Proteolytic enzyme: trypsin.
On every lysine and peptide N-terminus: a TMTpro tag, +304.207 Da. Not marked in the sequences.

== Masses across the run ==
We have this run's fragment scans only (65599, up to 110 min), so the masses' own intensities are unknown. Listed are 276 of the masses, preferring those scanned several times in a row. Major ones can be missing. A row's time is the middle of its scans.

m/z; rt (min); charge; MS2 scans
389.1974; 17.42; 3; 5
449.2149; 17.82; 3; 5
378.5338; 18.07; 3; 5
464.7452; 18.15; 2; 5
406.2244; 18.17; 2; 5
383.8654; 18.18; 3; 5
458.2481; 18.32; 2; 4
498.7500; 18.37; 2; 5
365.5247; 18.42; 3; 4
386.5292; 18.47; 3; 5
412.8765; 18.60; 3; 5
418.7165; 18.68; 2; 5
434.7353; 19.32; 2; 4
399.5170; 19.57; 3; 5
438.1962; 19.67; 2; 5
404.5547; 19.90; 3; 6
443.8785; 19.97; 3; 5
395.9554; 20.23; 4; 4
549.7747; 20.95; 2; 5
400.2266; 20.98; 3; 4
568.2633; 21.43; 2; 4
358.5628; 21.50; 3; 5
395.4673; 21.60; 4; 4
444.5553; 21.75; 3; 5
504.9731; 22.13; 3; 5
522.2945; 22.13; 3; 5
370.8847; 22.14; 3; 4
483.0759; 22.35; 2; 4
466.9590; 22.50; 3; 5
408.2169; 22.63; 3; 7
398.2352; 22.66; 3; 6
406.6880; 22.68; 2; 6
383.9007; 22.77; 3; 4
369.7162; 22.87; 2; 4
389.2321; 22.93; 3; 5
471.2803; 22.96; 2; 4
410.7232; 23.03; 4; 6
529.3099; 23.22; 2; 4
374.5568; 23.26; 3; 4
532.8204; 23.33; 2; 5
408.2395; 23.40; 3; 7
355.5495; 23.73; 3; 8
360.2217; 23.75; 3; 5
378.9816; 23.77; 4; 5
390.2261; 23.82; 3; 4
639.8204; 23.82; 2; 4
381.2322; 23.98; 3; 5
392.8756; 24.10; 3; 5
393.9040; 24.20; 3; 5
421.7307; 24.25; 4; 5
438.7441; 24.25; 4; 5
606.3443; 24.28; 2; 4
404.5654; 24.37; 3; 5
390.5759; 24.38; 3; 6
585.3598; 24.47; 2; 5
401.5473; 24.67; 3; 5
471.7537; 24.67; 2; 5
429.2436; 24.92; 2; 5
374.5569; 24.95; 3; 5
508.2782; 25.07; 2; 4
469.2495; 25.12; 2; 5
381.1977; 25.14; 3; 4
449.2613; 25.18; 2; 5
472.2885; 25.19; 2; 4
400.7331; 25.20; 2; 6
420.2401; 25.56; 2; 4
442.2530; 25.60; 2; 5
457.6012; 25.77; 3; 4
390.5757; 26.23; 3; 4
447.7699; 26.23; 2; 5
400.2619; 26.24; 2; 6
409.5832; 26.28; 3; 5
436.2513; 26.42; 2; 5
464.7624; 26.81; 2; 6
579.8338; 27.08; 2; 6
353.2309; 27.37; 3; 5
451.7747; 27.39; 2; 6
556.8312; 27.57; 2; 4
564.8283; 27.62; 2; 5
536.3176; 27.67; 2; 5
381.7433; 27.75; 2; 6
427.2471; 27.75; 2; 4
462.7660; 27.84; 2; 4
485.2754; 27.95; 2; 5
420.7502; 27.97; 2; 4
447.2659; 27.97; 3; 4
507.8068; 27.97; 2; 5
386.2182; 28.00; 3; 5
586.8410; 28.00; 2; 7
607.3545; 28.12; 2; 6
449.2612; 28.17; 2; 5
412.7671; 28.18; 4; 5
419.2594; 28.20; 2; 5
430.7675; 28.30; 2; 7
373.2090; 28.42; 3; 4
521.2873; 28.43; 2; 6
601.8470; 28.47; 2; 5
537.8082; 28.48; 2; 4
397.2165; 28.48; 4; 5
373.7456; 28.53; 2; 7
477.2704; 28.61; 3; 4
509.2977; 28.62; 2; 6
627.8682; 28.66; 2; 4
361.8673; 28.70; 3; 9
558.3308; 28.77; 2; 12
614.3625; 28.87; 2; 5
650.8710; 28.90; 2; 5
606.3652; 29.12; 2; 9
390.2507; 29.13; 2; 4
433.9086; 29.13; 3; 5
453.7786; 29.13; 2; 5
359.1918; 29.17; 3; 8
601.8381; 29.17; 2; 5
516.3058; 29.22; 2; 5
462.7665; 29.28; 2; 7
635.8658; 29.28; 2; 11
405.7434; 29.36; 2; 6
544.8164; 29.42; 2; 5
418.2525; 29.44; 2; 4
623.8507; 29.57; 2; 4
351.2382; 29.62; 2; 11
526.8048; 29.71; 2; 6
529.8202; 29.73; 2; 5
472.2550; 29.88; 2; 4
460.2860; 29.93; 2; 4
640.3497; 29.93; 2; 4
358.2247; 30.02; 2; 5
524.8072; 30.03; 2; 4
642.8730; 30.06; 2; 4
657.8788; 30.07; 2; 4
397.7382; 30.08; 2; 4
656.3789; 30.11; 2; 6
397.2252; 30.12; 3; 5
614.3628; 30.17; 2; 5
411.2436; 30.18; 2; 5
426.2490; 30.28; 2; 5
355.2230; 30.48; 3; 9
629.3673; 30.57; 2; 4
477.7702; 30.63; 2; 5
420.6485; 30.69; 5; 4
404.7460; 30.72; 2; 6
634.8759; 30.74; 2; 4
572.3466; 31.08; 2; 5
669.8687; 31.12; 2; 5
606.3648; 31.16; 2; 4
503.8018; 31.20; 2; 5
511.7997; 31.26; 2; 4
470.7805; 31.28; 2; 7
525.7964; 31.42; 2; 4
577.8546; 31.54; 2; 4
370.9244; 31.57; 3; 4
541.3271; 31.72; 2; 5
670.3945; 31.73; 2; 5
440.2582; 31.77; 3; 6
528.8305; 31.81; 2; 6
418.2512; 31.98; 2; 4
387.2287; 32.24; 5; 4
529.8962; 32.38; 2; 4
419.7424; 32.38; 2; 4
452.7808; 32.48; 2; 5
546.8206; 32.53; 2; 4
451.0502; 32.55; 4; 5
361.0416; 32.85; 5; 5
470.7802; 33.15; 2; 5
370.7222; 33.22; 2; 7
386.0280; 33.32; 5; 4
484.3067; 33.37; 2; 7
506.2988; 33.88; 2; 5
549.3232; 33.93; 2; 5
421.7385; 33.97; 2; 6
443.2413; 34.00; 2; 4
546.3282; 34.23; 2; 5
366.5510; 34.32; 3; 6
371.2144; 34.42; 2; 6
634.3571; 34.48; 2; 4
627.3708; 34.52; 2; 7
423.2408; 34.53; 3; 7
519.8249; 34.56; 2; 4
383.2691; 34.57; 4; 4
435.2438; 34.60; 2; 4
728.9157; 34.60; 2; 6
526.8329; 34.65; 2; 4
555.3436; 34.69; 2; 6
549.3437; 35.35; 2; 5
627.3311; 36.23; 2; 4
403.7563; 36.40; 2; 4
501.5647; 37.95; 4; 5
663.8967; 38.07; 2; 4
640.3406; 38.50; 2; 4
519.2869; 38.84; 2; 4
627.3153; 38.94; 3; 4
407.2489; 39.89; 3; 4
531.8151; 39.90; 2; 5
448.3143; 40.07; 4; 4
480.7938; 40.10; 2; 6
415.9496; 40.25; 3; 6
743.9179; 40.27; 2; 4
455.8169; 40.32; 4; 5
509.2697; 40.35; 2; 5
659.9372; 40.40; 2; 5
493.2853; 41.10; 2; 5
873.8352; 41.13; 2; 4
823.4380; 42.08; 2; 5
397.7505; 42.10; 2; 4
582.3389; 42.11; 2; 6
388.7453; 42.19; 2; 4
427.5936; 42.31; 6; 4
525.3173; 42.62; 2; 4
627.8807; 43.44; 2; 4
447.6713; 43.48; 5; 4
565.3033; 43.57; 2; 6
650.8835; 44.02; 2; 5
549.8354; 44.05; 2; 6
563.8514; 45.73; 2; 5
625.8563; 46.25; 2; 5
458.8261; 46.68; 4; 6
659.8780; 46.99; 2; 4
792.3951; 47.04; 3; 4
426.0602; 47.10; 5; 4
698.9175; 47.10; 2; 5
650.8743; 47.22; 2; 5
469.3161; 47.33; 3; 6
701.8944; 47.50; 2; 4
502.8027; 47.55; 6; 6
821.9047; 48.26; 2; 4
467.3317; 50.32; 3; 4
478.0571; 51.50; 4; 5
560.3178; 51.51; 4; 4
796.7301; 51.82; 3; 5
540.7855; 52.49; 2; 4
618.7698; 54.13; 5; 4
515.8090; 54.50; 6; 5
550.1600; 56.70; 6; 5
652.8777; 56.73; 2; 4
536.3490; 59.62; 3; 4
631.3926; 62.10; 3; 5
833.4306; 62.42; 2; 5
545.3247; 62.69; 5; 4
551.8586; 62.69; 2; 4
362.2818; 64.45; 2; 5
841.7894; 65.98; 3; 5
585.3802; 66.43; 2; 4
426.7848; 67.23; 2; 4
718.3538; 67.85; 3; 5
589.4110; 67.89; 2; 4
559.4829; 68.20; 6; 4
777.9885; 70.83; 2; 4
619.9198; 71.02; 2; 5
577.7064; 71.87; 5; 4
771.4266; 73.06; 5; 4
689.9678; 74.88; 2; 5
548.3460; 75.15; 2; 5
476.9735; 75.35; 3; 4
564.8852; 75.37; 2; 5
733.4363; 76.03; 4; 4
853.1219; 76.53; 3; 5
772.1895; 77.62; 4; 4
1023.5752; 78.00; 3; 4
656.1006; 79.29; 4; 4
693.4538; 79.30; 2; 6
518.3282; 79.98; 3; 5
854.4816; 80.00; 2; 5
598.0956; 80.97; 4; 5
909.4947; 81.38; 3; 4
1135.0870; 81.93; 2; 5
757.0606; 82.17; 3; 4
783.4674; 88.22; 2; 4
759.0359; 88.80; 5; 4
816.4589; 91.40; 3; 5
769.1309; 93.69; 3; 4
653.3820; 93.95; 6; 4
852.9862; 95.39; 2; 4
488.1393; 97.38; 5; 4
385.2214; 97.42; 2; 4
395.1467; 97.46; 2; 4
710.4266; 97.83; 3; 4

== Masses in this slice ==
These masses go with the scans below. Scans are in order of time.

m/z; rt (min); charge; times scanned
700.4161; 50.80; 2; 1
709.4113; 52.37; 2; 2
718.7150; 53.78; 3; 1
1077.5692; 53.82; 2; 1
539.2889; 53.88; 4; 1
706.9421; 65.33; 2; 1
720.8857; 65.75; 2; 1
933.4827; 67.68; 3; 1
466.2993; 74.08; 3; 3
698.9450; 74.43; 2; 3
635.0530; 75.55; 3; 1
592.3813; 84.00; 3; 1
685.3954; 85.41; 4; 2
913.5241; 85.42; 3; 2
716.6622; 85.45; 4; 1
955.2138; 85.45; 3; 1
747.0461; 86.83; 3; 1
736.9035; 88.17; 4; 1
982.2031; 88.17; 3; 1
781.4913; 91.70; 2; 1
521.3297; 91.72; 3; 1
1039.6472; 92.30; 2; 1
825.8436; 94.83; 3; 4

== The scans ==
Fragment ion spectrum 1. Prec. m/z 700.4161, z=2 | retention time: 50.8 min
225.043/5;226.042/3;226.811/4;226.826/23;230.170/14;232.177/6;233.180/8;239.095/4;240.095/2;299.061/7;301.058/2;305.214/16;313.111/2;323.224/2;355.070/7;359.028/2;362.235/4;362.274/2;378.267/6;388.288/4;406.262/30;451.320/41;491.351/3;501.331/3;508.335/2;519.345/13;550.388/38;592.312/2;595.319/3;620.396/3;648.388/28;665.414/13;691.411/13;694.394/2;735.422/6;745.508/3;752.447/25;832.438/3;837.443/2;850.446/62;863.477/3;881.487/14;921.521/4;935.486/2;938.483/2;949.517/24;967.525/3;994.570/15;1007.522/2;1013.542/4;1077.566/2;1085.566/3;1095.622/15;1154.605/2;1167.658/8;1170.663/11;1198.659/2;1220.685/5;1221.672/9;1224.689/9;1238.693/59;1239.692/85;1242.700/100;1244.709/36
Call: TLESDVK
ID confidence: firm
Marked peaks: b5 850.45 | y1 451.32 | y2 550.39 | b1 406.26 | b3 648.39 | y4 752.45 | b6 949.52 | intact tag 305.21 | y6 994.57 | y5 881.49 | prec-18^2 691.41 | y3 665.41 | b2 519.35 | b4 735.42 | a1 378.27 | a6 921.52 | b2-18 501.33 | a3 620.40 | b5-18 832.44 | a2 491.35 | y5-18 863.48

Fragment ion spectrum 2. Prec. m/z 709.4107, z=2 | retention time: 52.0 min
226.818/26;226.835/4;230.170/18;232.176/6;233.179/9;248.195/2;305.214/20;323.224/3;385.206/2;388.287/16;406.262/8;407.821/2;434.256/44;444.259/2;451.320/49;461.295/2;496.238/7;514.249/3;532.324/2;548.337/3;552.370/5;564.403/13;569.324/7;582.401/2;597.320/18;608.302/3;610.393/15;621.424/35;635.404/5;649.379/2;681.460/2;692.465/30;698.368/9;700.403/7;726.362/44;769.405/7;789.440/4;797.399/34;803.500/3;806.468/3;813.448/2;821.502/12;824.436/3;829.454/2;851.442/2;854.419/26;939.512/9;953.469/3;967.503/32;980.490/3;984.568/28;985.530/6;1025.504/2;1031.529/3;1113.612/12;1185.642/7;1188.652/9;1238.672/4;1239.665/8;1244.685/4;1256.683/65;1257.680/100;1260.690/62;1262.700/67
Call: EYEAGLK
ID confidence: firm
Marked peaks: y1 451.32 | b1 434.26 | b3 726.36 | y3 621.42 | b4 797.40 | b6 967.50 | y4 692.47 | y6 984.57 | b5 854.42 | intact tag 305.21 | b2 597.32 | y2 564.40 | y5 821.50 | a6 939.51 | a3 698.37 | a1 406.26 | prec-18^2 700.40 | a4 769.41 | a2 569.32 | y5-18 803.50

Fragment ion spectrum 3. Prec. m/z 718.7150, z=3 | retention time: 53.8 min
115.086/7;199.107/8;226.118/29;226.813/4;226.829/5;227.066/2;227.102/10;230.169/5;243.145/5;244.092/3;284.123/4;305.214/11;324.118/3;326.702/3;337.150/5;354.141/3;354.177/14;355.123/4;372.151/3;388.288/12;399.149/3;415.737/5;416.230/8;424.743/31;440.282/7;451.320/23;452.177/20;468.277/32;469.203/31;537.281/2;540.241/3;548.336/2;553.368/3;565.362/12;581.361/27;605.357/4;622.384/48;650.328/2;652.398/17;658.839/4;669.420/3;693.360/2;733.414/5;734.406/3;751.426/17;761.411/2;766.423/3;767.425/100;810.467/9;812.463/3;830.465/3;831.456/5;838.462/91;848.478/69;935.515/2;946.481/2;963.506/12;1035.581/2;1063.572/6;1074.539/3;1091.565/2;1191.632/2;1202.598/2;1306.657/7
Call: YLADAPQQDPEGNK
ID confidence: firm
Marked peaks: b4 767.43 | b5 838.46 | y5 848.48 | y3 622.38 | b1 468.28 | y5^2 424.74 | int PQQD 469.20 | int PQ 226.12 | b2 581.36 | y1 451.32 | y4 751.43 | b3 652.40 | int PQQ 354.18 | y6 963.51 | y2 565.36 | intact tag 305.21 | int PE 227.10 | a5 810.47 | y5-17^2 416.23 | int PE-28 199.11 | b9 1306.66 | a1 440.28 | b7 1063.57 | y5-18^2 415.74 | y5-17 831.46 | y4-18 733.41 | int DAP 284.12 | y3-17 605.36 | y9^2 658.84 | int QD 244.09 | y4-17 734.41 | y7-17 1074.54 | y5-18 830.47 | int QQD 372.15 | a2 553.37 | int DPEG 399.15 | y9-17^2 650.33 | y7-18^2 537.28 | y7 1091.57 | a7 1035.58 | b6 935.52 | y2-17 548.34 | b8 1191.63 | y6-17 946.48 | y8-17 1202.60

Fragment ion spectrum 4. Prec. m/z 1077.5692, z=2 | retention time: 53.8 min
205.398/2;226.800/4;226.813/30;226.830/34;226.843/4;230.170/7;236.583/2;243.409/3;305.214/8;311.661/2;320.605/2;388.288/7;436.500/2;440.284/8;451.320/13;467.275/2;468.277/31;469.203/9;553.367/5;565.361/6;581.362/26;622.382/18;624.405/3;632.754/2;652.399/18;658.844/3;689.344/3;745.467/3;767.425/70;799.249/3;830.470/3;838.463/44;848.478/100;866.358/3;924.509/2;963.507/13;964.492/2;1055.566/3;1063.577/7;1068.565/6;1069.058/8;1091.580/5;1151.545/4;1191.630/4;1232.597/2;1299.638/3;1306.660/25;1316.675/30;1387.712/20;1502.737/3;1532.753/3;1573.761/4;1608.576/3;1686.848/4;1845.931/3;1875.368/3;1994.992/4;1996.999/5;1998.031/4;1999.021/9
The same neutral mass as scan 3, at another charge and at about the same time. Shared peaks include that scan's b8, b9, y1, y2, y3, y5, y6 and y9^2.
Call: YLADAPQQDPEGNK
ID confidence: firm
Marked peaks: y5 848.48 | b4 767.43 | b5 838.46 | b1 468.28 | y9 1316.68 | b2 581.36 | b9 1306.66 | y10 1387.71 | b3 652.40 | y3 622.38 | y6 963.51 | y1 451.32 | int PQQD 469.20 | prec-17^2 1069.06 | a1 440.28 | intact tag 305.21 | b7 1063.58 | y2 565.36 | prec-18^2 1068.57 | a2 553.37 | y13 1686.85 | b8 1191.63 | y9-17 1299.64 | y9^2 658.84 | a3 624.41 | y11 1502.74 | y5-18 830.47 | b11 1532.75

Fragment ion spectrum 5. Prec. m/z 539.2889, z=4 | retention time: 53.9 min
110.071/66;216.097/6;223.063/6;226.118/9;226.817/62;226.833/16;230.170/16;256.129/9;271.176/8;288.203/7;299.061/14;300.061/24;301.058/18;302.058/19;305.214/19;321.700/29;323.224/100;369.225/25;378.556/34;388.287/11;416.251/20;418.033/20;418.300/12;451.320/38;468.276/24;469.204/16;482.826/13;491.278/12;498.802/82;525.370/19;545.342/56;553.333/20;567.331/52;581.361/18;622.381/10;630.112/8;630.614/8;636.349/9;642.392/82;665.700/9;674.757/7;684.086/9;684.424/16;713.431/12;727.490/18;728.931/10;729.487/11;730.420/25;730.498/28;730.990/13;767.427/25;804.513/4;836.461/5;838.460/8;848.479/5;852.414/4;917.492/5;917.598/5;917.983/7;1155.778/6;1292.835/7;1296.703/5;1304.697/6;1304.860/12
The same neutral mass as scan 4, in a different charge state and at about the same time. The peaks in common include scan 4's b1, b2, b4, b5, y1, y3 and y5.
Call: YLADAPQQDPEGNK
ID confidence: good
Marked peaks: y1 451.32 | b4 767.43 | b1 468.28 | intact tag 305.21 | b2 581.36 | y3 622.38 | b5 838.46 | y5 848.48

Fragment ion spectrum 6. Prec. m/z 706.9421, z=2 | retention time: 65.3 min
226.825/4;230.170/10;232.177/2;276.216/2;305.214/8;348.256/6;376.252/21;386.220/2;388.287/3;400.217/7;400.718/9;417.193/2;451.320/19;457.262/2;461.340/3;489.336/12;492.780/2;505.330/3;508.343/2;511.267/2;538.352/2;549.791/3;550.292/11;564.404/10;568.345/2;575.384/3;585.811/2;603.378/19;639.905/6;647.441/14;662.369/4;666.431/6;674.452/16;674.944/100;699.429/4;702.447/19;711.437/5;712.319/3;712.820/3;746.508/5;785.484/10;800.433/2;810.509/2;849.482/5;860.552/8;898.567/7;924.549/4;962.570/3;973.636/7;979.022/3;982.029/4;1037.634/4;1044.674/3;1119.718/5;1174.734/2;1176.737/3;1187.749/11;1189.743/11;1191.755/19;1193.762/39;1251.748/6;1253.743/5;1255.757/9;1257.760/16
Call: ALNVM(+15.99)LK
ID confidence: firm
Marked peaks: prec-64^2 674.94 | b1 376.25 | b3 603.38 | b4 702.45 | y1 451.32 | a4 674.45 | y3-64 647.44 | b2 489.34 | b5-64 785.48 | y2 564.40 | intact tag 305.21 | y5-64 860.55 | b6-64 898.57 | y6-64 973.64 | a1 348.26 | y4-64 746.51 | b5 849.48 | y3 711.44 | y5 924.55 | y6 1037.63 | b6 962.57 | a3 575.38 | a2 461.34 | y4 810.51

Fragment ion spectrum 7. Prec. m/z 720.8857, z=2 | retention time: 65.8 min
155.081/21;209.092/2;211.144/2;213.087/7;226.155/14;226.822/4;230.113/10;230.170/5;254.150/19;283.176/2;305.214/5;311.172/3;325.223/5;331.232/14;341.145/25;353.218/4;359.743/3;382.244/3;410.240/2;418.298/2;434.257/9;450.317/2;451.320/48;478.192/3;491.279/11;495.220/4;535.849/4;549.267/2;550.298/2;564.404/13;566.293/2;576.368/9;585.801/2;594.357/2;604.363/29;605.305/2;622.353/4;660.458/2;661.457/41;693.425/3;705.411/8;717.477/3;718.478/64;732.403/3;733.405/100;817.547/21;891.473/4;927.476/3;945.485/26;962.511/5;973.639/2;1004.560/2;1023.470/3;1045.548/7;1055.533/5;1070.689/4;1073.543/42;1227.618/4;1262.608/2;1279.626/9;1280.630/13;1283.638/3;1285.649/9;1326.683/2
Call: LASGEEIFDR
ID confidence: good
Marked peaks: b3 576.37 | intact tag 305.21 | b6 891.47 | y9 1023.47 | y4 550.30 | b1 418.30 | b7 1004.56

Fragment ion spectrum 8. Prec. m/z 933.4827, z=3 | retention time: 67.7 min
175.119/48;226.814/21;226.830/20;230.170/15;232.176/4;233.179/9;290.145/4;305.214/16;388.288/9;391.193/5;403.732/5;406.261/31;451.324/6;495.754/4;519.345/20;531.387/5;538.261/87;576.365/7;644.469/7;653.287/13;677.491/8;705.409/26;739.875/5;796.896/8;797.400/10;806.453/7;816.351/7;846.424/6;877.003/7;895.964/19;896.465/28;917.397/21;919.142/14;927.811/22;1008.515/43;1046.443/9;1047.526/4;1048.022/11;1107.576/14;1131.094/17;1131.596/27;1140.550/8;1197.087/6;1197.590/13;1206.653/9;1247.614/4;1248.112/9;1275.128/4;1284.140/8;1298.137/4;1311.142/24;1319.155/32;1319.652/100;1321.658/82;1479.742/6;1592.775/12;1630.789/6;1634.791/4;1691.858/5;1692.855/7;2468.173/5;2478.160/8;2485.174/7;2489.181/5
Call: TLGETSDVVNKETYDFTDR
ID confidence: firm
Marked peaks: y4 538.26 | y1 175.12 | b7 1008.52 | b1 406.26 | y12^2+i 896.47 | b15^2+i 1131.60 | b4 705.41 | prec-17^3 927.81 | y7 917.40 | b2 519.35 | y12^2 895.96 | b15^2 1131.09 | intact tag 305.21 | b8 1107.58 | y18^2+i 1197.59 | y5 653.29 | y10 1592.78 | y10^2+i 797.40 | y8 1046.44 | b9 1206.65 | y10^2 796.90 | y17^2 1140.55 | y6 816.35 | b3 576.37 | b11^2 877.00 | y11+i 1692.86 | b5 806.45 | y18^2 1197.09 | y11^2 846.42 | y9^2 739.88 | y11 1691.86 | y3 391.19 | y2 290.15 | y15^2 1047.53

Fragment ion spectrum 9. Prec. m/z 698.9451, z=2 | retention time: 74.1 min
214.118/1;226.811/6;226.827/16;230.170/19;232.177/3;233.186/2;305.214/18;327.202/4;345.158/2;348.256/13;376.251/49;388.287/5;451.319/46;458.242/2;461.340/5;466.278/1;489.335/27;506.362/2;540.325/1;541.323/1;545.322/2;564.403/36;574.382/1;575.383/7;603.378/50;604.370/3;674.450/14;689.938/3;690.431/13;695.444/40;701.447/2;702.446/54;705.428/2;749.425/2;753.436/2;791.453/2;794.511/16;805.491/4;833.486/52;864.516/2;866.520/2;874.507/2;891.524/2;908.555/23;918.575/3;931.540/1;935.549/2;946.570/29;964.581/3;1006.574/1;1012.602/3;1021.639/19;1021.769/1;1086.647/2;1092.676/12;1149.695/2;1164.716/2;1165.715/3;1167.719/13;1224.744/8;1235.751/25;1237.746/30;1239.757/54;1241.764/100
Against scan 6, the neutral mass is about 15.99 Da lighter. Recurring here: scan 6's b1, b2, b3, b4, y1 and y2. Shifted by that mass: that scan's b5 to 833.49, b6 to 946.57, y3 to 695.44, y4 to 794.51, y5 to 908.56.
Call: ALNVMLK
ID confidence: firm
Marked peaks: b4 702.45 | b5 833.49 | b3 603.38 | b1 376.25 | y1 451.32 | y3 695.44 | y2 564.40 | b6 946.57 | b2 489.34 | y5 908.56 | y6 1021.64 | intact tag 305.21 | y4 794.51 | a4 674.45 | a1 348.26 | prec-17^2 690.43 | a3 575.38 | a2 461.34 | a5 805.49 | int LNV 327.20 | prec-18^2 689.94 | a6 918.58 | int NVM 345.16 | int LNVM 458.24 | y5-17 891.52 | int NV 214.12

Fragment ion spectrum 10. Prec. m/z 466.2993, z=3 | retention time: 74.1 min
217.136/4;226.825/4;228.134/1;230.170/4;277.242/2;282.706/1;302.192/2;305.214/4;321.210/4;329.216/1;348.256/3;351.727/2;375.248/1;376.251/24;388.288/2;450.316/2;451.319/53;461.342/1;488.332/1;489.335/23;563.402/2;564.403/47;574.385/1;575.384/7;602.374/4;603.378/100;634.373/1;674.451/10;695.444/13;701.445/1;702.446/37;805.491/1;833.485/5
The same neutral mass as scan 9, at another charge and at about the same time. The peaks in common include that scan's b1, b2, b3, b4, b5, y1, y2 and y3.
Call: ALNVMLK
ID confidence: firm
Marked peaks: b3 603.38 | y1 451.32 | y2 564.40 | b4 702.45 | b1 376.25 | b2 489.34 | y3 695.44 | a4 674.45 | a3 575.38 | b5 833.49 | intact tag 305.21 | a1 348.26 | y2^2 282.71 | a2 461.34 | int LN 228.13 | a5 805.49

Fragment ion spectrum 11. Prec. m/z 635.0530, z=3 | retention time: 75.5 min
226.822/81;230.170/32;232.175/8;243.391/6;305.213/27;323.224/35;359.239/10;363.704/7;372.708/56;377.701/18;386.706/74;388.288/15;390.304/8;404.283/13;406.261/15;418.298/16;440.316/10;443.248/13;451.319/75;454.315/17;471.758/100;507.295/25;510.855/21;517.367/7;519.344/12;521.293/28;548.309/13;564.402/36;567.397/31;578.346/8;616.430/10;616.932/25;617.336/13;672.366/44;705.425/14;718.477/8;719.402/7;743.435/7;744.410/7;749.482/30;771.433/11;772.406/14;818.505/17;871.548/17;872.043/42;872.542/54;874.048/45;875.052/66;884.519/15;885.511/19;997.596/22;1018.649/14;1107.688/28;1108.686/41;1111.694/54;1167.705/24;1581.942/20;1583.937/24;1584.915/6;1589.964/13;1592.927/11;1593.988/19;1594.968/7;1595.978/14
Call: GWSHIGVINALK
ID confidence: good
Marked peaks: b6^2 471.76 | y1 451.32 | b4^2 386.71 | y2 564.40 | y4 749.48 | b7^2 521.29 | intact tag 305.21 | b4-18^2 377.70 | b4 772.41 | y7 1018.65 | b5^2 443.25 | b3-18 617.34 | b2 548.31 | a4 744.41

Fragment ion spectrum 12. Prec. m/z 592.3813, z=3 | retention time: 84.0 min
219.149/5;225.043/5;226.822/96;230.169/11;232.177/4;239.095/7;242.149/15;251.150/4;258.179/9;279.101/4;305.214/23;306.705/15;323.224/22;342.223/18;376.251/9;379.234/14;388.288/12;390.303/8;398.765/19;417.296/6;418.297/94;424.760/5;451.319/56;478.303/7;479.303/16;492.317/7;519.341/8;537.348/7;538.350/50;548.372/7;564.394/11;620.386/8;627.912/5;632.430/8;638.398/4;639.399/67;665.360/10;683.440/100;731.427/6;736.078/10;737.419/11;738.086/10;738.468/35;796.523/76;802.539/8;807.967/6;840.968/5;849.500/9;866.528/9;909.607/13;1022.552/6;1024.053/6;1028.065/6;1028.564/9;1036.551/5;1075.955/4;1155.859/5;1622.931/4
Call: LPPALLQVTSK
ID confidence: firm
Marked peaks: b4 683.44 | b1 418.30 | b5 796.52 | y3 639.40 | y1 451.32 | y2 538.35 | y4 738.47 | intact tag 305.21 | int LQ 242.15 | int PPAL 379.23 | b6 909.61 | y5-17 849.50 | y5 866.53 | a1 390.30 | int PPALL 492.32 | y5-18^2 424.76

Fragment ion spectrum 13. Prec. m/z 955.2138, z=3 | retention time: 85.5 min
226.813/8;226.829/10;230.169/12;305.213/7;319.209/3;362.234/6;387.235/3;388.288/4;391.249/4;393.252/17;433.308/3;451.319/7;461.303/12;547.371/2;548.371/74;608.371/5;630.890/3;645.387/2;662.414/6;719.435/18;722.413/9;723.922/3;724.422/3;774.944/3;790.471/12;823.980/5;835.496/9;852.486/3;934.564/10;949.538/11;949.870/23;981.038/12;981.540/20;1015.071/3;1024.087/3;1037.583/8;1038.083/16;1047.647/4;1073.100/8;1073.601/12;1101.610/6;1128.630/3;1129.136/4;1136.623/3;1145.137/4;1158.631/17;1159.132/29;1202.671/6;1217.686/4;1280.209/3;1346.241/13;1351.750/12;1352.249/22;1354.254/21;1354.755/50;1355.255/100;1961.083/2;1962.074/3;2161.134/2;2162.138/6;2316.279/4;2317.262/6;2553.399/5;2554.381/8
Call: GVFNLVLGRGETVGQELAGNPK
ID confidence: firm
Marked peaks: y2 548.37 | b20^2+i 1159.13 | prec-17^3+i 949.87 | b16^2+i 981.54 | y4 719.44 | b20^2 1158.63 | b17^2+i 1038.08 | b2 461.30 | b16^2 981.04 | y5 790.47 | b18^2+i 1073.60 | prec-17^3 949.54 | b6 934.56 | b5 835.50 | b4 722.41 | b17^2 1037.58 | b18^2 1073.10 | y1 451.32 | intact tag 305.21 | y3 662.41 | b19^2 1101.61 | b1 362.23 | b13^2 823.98 | b3 608.37 | y9 1217.69 | y19^2+i 1129.14 | b7 1047.65 | b16+i 1962.07 | b11^2+i 724.42 | b9^2 630.89 | y17^2 1015.07 | a2 433.31 | b11^2 723.92 | y19^2 1128.63 | b14^2 852.49 | y3-17 645.39 | b16 1961.08

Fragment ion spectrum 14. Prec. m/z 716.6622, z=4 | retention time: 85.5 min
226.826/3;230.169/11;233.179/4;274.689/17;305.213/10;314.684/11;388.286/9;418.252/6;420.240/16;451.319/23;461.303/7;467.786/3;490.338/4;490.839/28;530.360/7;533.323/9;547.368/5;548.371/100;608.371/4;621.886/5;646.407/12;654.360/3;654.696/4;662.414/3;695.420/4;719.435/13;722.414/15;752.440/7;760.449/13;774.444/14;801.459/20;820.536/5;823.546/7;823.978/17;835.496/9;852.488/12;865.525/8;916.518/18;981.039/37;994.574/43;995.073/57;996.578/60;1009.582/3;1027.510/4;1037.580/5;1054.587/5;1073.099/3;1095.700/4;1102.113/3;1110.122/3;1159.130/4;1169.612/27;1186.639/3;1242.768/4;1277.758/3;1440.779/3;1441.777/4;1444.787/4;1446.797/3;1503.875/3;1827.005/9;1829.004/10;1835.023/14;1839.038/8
The same neutral mass as scan 13, in a different charge state and at about the same time. Recurring here: that scan's b14^2, b16^2, b17^2, b18^2, y1, y2, y3 and y4.
Call: GVFNLVLGRGETVGQELAGNPK
ID confidence: firm
Marked peaks: y2 548.37 | b16^2 981.04 | y1 451.32 | b15^2 916.52 | y2^2 274.69 | b13^2 823.98 | b4 722.41 | b12^2 774.44 | y4 719.44 | b14^2 852.49 | intact tag 305.21 | b5 835.50 | b2 461.30 | y2-18 530.36 | b17^2 1037.58 | b9-18^2 621.89 | b3 608.37 | b9-18 1242.77 | y3 662.41 | b18^2 1073.10
Apparently also in the isolation window: DLLNFFDKPK/3 at m/z 717.10, with b2 533.32 | b3 646.41 | b4 760.45 | b6 1054.59 | y4 1095.70 | b7 1169.61 | y7 1503.88

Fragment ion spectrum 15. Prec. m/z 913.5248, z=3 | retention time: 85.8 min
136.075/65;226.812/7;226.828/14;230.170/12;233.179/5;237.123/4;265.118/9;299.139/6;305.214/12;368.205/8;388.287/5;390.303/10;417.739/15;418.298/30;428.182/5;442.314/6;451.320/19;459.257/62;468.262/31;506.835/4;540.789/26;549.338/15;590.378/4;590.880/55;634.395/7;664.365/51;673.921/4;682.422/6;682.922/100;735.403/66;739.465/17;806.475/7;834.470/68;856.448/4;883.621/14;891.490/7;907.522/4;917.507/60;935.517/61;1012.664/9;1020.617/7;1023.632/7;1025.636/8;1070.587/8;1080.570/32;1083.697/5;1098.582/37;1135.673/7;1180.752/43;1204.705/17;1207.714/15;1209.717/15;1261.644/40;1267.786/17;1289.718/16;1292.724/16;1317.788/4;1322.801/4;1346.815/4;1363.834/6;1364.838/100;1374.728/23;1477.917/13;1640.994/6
Call: LMDAVTYYLPSPAEKK
ID confidence: firm
Marked peaks: y7^2 682.92 | y7 1364.84 | b5 834.47 | b4 735.40 | imm(Y) 136.08 | b6 935.52 | b6-18 917.51 | y5^2 590.88 | b3 664.37 | y5 1180.75 | b8 1261.64 | b7 1098.58 | b7-18 1080.57 | b1 418.30 | b9 1374.73 | y1 451.32 | y8^2 739.47 | y6 1267.79 | b2 549.34 | y2 883.62 | y8 1477.92 | intact tag 305.21 | a1 390.30 | y3 1012.66 | int TY 265.12 | a7 1070.59 | y6^2 634.40 | a5 806.48 | y2^2 442.31 | y9 1640.99 | int TYY 428.18 | y4 1083.70 | y7-18^2 673.92 | prec-18^3 907.52 | y7-18 1346.82 | y3^2 506.84 | int TY-28 237.12

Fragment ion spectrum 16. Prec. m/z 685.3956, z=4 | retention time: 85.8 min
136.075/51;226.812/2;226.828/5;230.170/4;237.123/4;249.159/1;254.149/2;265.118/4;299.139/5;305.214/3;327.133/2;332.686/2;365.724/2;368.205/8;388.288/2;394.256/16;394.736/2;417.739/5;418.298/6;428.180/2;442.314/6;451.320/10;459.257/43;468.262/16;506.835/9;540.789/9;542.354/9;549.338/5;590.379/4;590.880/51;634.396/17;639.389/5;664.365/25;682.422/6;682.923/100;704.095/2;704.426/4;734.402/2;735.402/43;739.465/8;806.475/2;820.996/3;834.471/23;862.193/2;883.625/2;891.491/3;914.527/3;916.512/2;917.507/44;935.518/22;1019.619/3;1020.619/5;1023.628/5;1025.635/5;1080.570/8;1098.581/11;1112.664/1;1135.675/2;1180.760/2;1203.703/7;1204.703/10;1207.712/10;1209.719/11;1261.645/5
The same neutral mass as scan 15, in a different charge state and at about the same time. The peaks in common include that scan's y2, y2^2, y3^2, y5, y5^2, y6^2, y7^2 and y8^2.
Call: LMDAVTYYLPSPAEKK
ID confidence: firm
Marked peaks: y7^2 682.92 | imm(Y) 136.08 | y5^2 590.88 | b6-18 917.51 | b4 735.40 | b3 664.37 | b5 834.47 | b6 935.52 | y6^2 634.40 | y5^3 394.26 | b7 1098.58 | y1 451.32 | y3^2 506.84 | y4^2 542.35 | b7-18 1080.57 | y8^2 739.47 | y2^2 442.31 | b1 418.30 | b2 549.34 | b8 1261.65 | int YY-28 299.14 | int TY-28 237.12 | int TY 265.12 | intact tag 305.21 | int PSPAEK 914.53 | y9^2 821.00 | int YY 327.13 | int TYY 428.18 | a5 806.48 | y2 883.63 | y5 1180.76

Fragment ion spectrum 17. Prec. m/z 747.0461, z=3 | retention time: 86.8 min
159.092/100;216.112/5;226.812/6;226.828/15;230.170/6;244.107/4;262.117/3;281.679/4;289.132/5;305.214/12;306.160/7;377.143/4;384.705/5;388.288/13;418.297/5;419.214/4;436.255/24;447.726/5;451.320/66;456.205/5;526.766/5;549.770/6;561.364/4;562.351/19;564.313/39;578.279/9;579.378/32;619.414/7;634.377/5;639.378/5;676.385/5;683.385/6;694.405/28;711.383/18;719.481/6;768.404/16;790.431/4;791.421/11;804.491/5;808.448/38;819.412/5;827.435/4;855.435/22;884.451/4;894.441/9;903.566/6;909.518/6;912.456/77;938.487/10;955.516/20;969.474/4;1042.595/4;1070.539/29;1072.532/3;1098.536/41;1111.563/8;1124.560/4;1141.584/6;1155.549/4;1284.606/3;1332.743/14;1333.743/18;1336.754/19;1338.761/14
Call: MQFGSGWWFNDQK
ID confidence: firm
Marked peaks: imm(W) 159.09 | b6 912.46 | y1 451.32 | b7 1098.54 | b2 564.31 | y4 808.45 | y2 579.38 | a7 1070.54 | y3 694.41 | b1 436.26 | b5 855.44 | y5 955.52 | y2-17 562.35 | b3 711.38 | b4 768.40 | intact tag 305.21 | y4-17 791.42 | y5-17 938.49 | b6-18 894.44 | a3 683.39 | int GW-28 216.11 | y2-18 561.36 | int GW 244.11 | y4-18 790.43 | a5 827.44 | y2-17^2 281.68 | int FND 377.14 | y6-17 1124.56 | b8 1284.61 | int FN 262.12

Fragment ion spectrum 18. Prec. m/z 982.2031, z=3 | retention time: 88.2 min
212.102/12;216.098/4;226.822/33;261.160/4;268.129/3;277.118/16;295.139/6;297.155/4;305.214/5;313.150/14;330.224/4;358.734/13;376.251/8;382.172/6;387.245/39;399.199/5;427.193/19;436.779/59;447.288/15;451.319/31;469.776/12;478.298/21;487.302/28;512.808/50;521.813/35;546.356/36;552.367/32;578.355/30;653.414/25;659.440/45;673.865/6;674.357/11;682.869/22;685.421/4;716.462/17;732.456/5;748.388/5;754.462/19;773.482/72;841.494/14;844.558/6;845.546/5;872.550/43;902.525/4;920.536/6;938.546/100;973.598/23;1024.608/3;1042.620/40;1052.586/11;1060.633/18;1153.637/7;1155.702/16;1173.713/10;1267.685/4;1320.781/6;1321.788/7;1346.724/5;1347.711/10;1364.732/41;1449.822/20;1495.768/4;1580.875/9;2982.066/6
Call: AAVLGGVTSIFEMPNTNPSTTTK
ID confidence: firm
Marked peaks: y6 938.55 | b6 773.48 | b4 659.44 | b7 872.55 | y10 1364.73 | b9-18 1042.62 | b3 546.36 | y2 552.37 | y1 451.32 | y3 653.41 | b8 973.60 | y10^2 682.87 | b12 1449.82 | int PNTN 427.19 | y4 754.46 | b9 1060.63 | b5 716.46 | b10-18 1155.70 | int FE 277.12 | b2 447.29 | int PNT 313.15 | y5 841.49 | y6^2 469.78 | int PN 212.10 | y7 1052.59 | y10-17^2 674.36 | y10-17 1347.71 | b10 1173.71 | b13 1580.88 | b1 376.25 | y8 1153.64 | b11+i 1321.79 | a7 844.56 | y10-18^2 673.87 | int PNT-18 295.14 | y6-18 920.54 | b11 1320.78 | intact tag 305.21 | y10-18 1346.72 | y11^2 748.39 | y9 1267.69 | y11 1495.77 | int NT 216.10 | int IF 261.16

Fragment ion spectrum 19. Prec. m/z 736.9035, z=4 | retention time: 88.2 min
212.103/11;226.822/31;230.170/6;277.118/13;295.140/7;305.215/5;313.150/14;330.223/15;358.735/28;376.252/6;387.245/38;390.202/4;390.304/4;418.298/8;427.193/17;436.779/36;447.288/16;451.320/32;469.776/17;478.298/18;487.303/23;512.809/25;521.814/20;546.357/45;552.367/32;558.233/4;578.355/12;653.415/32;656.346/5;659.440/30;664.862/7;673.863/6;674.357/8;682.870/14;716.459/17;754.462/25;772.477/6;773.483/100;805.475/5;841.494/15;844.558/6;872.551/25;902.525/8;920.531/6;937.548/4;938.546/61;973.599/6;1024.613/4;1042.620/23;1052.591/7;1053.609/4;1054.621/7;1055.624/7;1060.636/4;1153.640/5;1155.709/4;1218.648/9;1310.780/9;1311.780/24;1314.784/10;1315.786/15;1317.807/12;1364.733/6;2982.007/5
Same neutral mass as scan 18, in a different charge state and at about the same time. Recurring here: scan 18's y4, y5, y6, y6^2, y7, y8, y10 and y10^2.
Call: AAVLGGVTSIFEMPNTNPSTTTK
ID confidence: firm
Marked peaks: b6 773.48 | y6 938.55 | b3 546.36 | y1 451.32 | y3 653.42 | y2 552.37 | b4 659.44 | y4 754.46 | b7 872.55 | b9-18 1042.62 | y6^2 469.78 | int PNTN 427.19 | b5 716.46 | b2 447.29 | y5 841.49 | int PNT 313.15 | y10^2 682.87 | int FE 277.12 | int PN 212.10 | y10-17^2 674.36 | y7 1052.59 | int PNT-18 295.14 | y6-18 920.53 | y10-18^2 673.86 | b1 376.25 | b8 973.60 | a7 844.56 | y10 1364.73 | y8 1153.64 | intact tag 305.22 | b10-18 1155.71 | int IFE 390.20 | b9 1060.64

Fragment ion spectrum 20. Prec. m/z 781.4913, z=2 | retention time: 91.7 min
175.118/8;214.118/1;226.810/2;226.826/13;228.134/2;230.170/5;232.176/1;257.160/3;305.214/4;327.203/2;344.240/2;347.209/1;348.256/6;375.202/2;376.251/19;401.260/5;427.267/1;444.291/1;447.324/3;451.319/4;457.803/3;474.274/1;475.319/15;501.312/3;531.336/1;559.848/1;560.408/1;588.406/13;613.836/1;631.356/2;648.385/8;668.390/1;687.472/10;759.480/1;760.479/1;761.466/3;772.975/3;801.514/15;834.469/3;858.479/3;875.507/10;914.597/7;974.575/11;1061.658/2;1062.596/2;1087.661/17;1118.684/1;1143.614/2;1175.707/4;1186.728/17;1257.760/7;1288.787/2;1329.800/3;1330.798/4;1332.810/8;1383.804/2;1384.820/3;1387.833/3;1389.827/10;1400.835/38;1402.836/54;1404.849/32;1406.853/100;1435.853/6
Call: AVLVNIFGGIVR
ID confidence: firm
Marked peaks: b1 376.25 | y11 1186.73 | y10 1087.66 | b5 801.51 | b2 475.32 | b3 588.41 | y9 974.58 | y8 875.51 | b4 687.47 | y1 175.12 | y6 648.39 | b6 914.60 | a1 348.26 | b9 1175.71 | intact tag 305.21 | y5 501.31 | y8-17 858.48 | y7 761.47 | prec-17^2 772.98 | y2-17 257.16 | a2 447.32 | int LVN 327.20 | b7 1061.66 | y6-17 631.36 | int GGI 228.13 | int NIF 375.20 | b10 1288.79 | y4 444.29 | b8 1118.68 | y4-17 427.27 | a3 560.41

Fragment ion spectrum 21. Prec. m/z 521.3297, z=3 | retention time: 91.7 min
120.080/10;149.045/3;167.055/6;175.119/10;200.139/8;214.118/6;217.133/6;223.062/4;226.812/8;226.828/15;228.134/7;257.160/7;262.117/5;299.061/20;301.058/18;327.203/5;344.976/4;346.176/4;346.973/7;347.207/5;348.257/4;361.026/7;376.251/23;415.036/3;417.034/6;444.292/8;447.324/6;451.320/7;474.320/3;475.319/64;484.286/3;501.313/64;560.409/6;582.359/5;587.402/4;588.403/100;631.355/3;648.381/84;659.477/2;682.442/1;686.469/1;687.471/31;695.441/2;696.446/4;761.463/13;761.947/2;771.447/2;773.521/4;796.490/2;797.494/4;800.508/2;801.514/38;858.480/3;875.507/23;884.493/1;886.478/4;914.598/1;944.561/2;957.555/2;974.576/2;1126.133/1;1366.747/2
The same neutral mass as scan 20, in a different charge state and at about the same time. The peaks in common include that scan's b6, y1, y4, y5, y6, y7, y8 and y9.
Call: AVLVNIFGGIVR
ID confidence: firm
Marked peaks: b3 588.40 | y6 648.38 | b2 475.32 | y5 501.31 | b5 801.51 | b4 687.47 | b1 376.25 | y8 875.51 | y7 761.46 | imm(F) 120.08 | y1 175.12 | y4 444.29 | int NI-28 200.14 | y2-17 257.16 | int NI 228.13 | int VN 214.12 | a2 447.32 | a3 560.41 | int LVN 327.20 | int FGG 262.12 | a1 348.26 | a5 773.52 | y8-17 858.48 | y5-17 484.29 | y6-17 631.36 | y9 974.58 | y9-17 957.56 | a4 659.48 | b6 914.60

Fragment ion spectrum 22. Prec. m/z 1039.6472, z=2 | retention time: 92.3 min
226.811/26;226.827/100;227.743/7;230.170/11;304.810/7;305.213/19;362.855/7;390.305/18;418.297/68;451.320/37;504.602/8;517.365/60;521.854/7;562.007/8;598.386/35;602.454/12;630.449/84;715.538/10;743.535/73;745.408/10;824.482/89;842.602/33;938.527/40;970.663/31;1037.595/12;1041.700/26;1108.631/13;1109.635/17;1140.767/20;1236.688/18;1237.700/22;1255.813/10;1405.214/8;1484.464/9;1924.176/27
Call: LVLLVQAVNPEFK
ID confidence: firm
Marked peaks: y4 824.48 | b3 630.45 | b4 743.54 | b1 418.30 | b2 517.37 | y5 938.53 | y1 451.32 | y2 598.39 | b5 842.60 | b6 970.66 | b7 1041.70 | y8+i 1237.70 | b8 1140.77 | intact tag 305.21 | a1 390.31 | y8 1236.69 | y7 1108.63 | y6 1037.60 | a3 602.45 | a4 715.54

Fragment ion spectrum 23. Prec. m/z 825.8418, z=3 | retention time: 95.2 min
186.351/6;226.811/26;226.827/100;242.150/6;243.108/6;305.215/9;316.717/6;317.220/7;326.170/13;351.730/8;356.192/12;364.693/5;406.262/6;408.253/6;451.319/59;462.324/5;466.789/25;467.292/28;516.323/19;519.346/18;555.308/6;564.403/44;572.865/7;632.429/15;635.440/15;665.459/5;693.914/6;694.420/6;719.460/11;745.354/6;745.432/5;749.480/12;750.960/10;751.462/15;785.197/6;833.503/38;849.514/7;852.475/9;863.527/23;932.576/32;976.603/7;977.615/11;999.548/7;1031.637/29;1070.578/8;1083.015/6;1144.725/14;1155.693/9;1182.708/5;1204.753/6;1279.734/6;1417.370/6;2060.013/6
Call: TILSNVVLQNLINNAIK
ID confidence: firm
Marked peaks: y1 451.32 | y2 564.40 | b5 833.50 | b6 932.58 | b7 1031.64 | y5 863.53 | b2 519.35 | b3 632.43 | y3 635.44 | b8 1144.73 | y4 749.48 | int LQN 356.19 | b4 719.46 | intact tag 305.22 | y6 976.60 | int QN 243.11 | b1 406.26 | int LQ 242.15

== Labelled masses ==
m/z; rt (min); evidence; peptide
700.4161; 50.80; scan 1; TLESDVK
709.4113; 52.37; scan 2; EYEAGLK
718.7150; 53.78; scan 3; YLADAPQQDPEGNK
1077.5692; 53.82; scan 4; YLADAPQQDPEGNK
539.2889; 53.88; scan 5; YLADAPQQDPEGNK
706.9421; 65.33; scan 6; ALNVM(+15.99)LK
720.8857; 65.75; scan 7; LASGEEIFDR
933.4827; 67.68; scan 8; TLGETSDVVNKETYDFTDR
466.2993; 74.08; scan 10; ALNVMLK
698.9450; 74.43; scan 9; ALNVMLK
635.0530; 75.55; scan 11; GWSHIGVINALK
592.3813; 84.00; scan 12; LPPALLQVTSK
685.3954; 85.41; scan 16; LMDAVTYYLPSPAEKK
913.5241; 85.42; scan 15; LMDAVTYYLPSPAEKK
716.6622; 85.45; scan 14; GVFNLVLGRGETVGQELAGNPK
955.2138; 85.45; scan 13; GVFNLVLGRGETVGQELAGNPK
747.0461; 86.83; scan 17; MQFGSGWWFNDQK
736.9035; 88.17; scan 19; AAVLGGVTSIFEMPNTNPSTTTK
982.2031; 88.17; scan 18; AAVLGGVTSIFEMPNTNPSTTTK
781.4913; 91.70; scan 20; AVLVNIFGGIVR
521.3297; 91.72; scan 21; AVLVNIFGGIVR
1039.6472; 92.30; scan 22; LVLLVQAVNPEFK
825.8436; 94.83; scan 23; TILSNVVLQNLINNAIK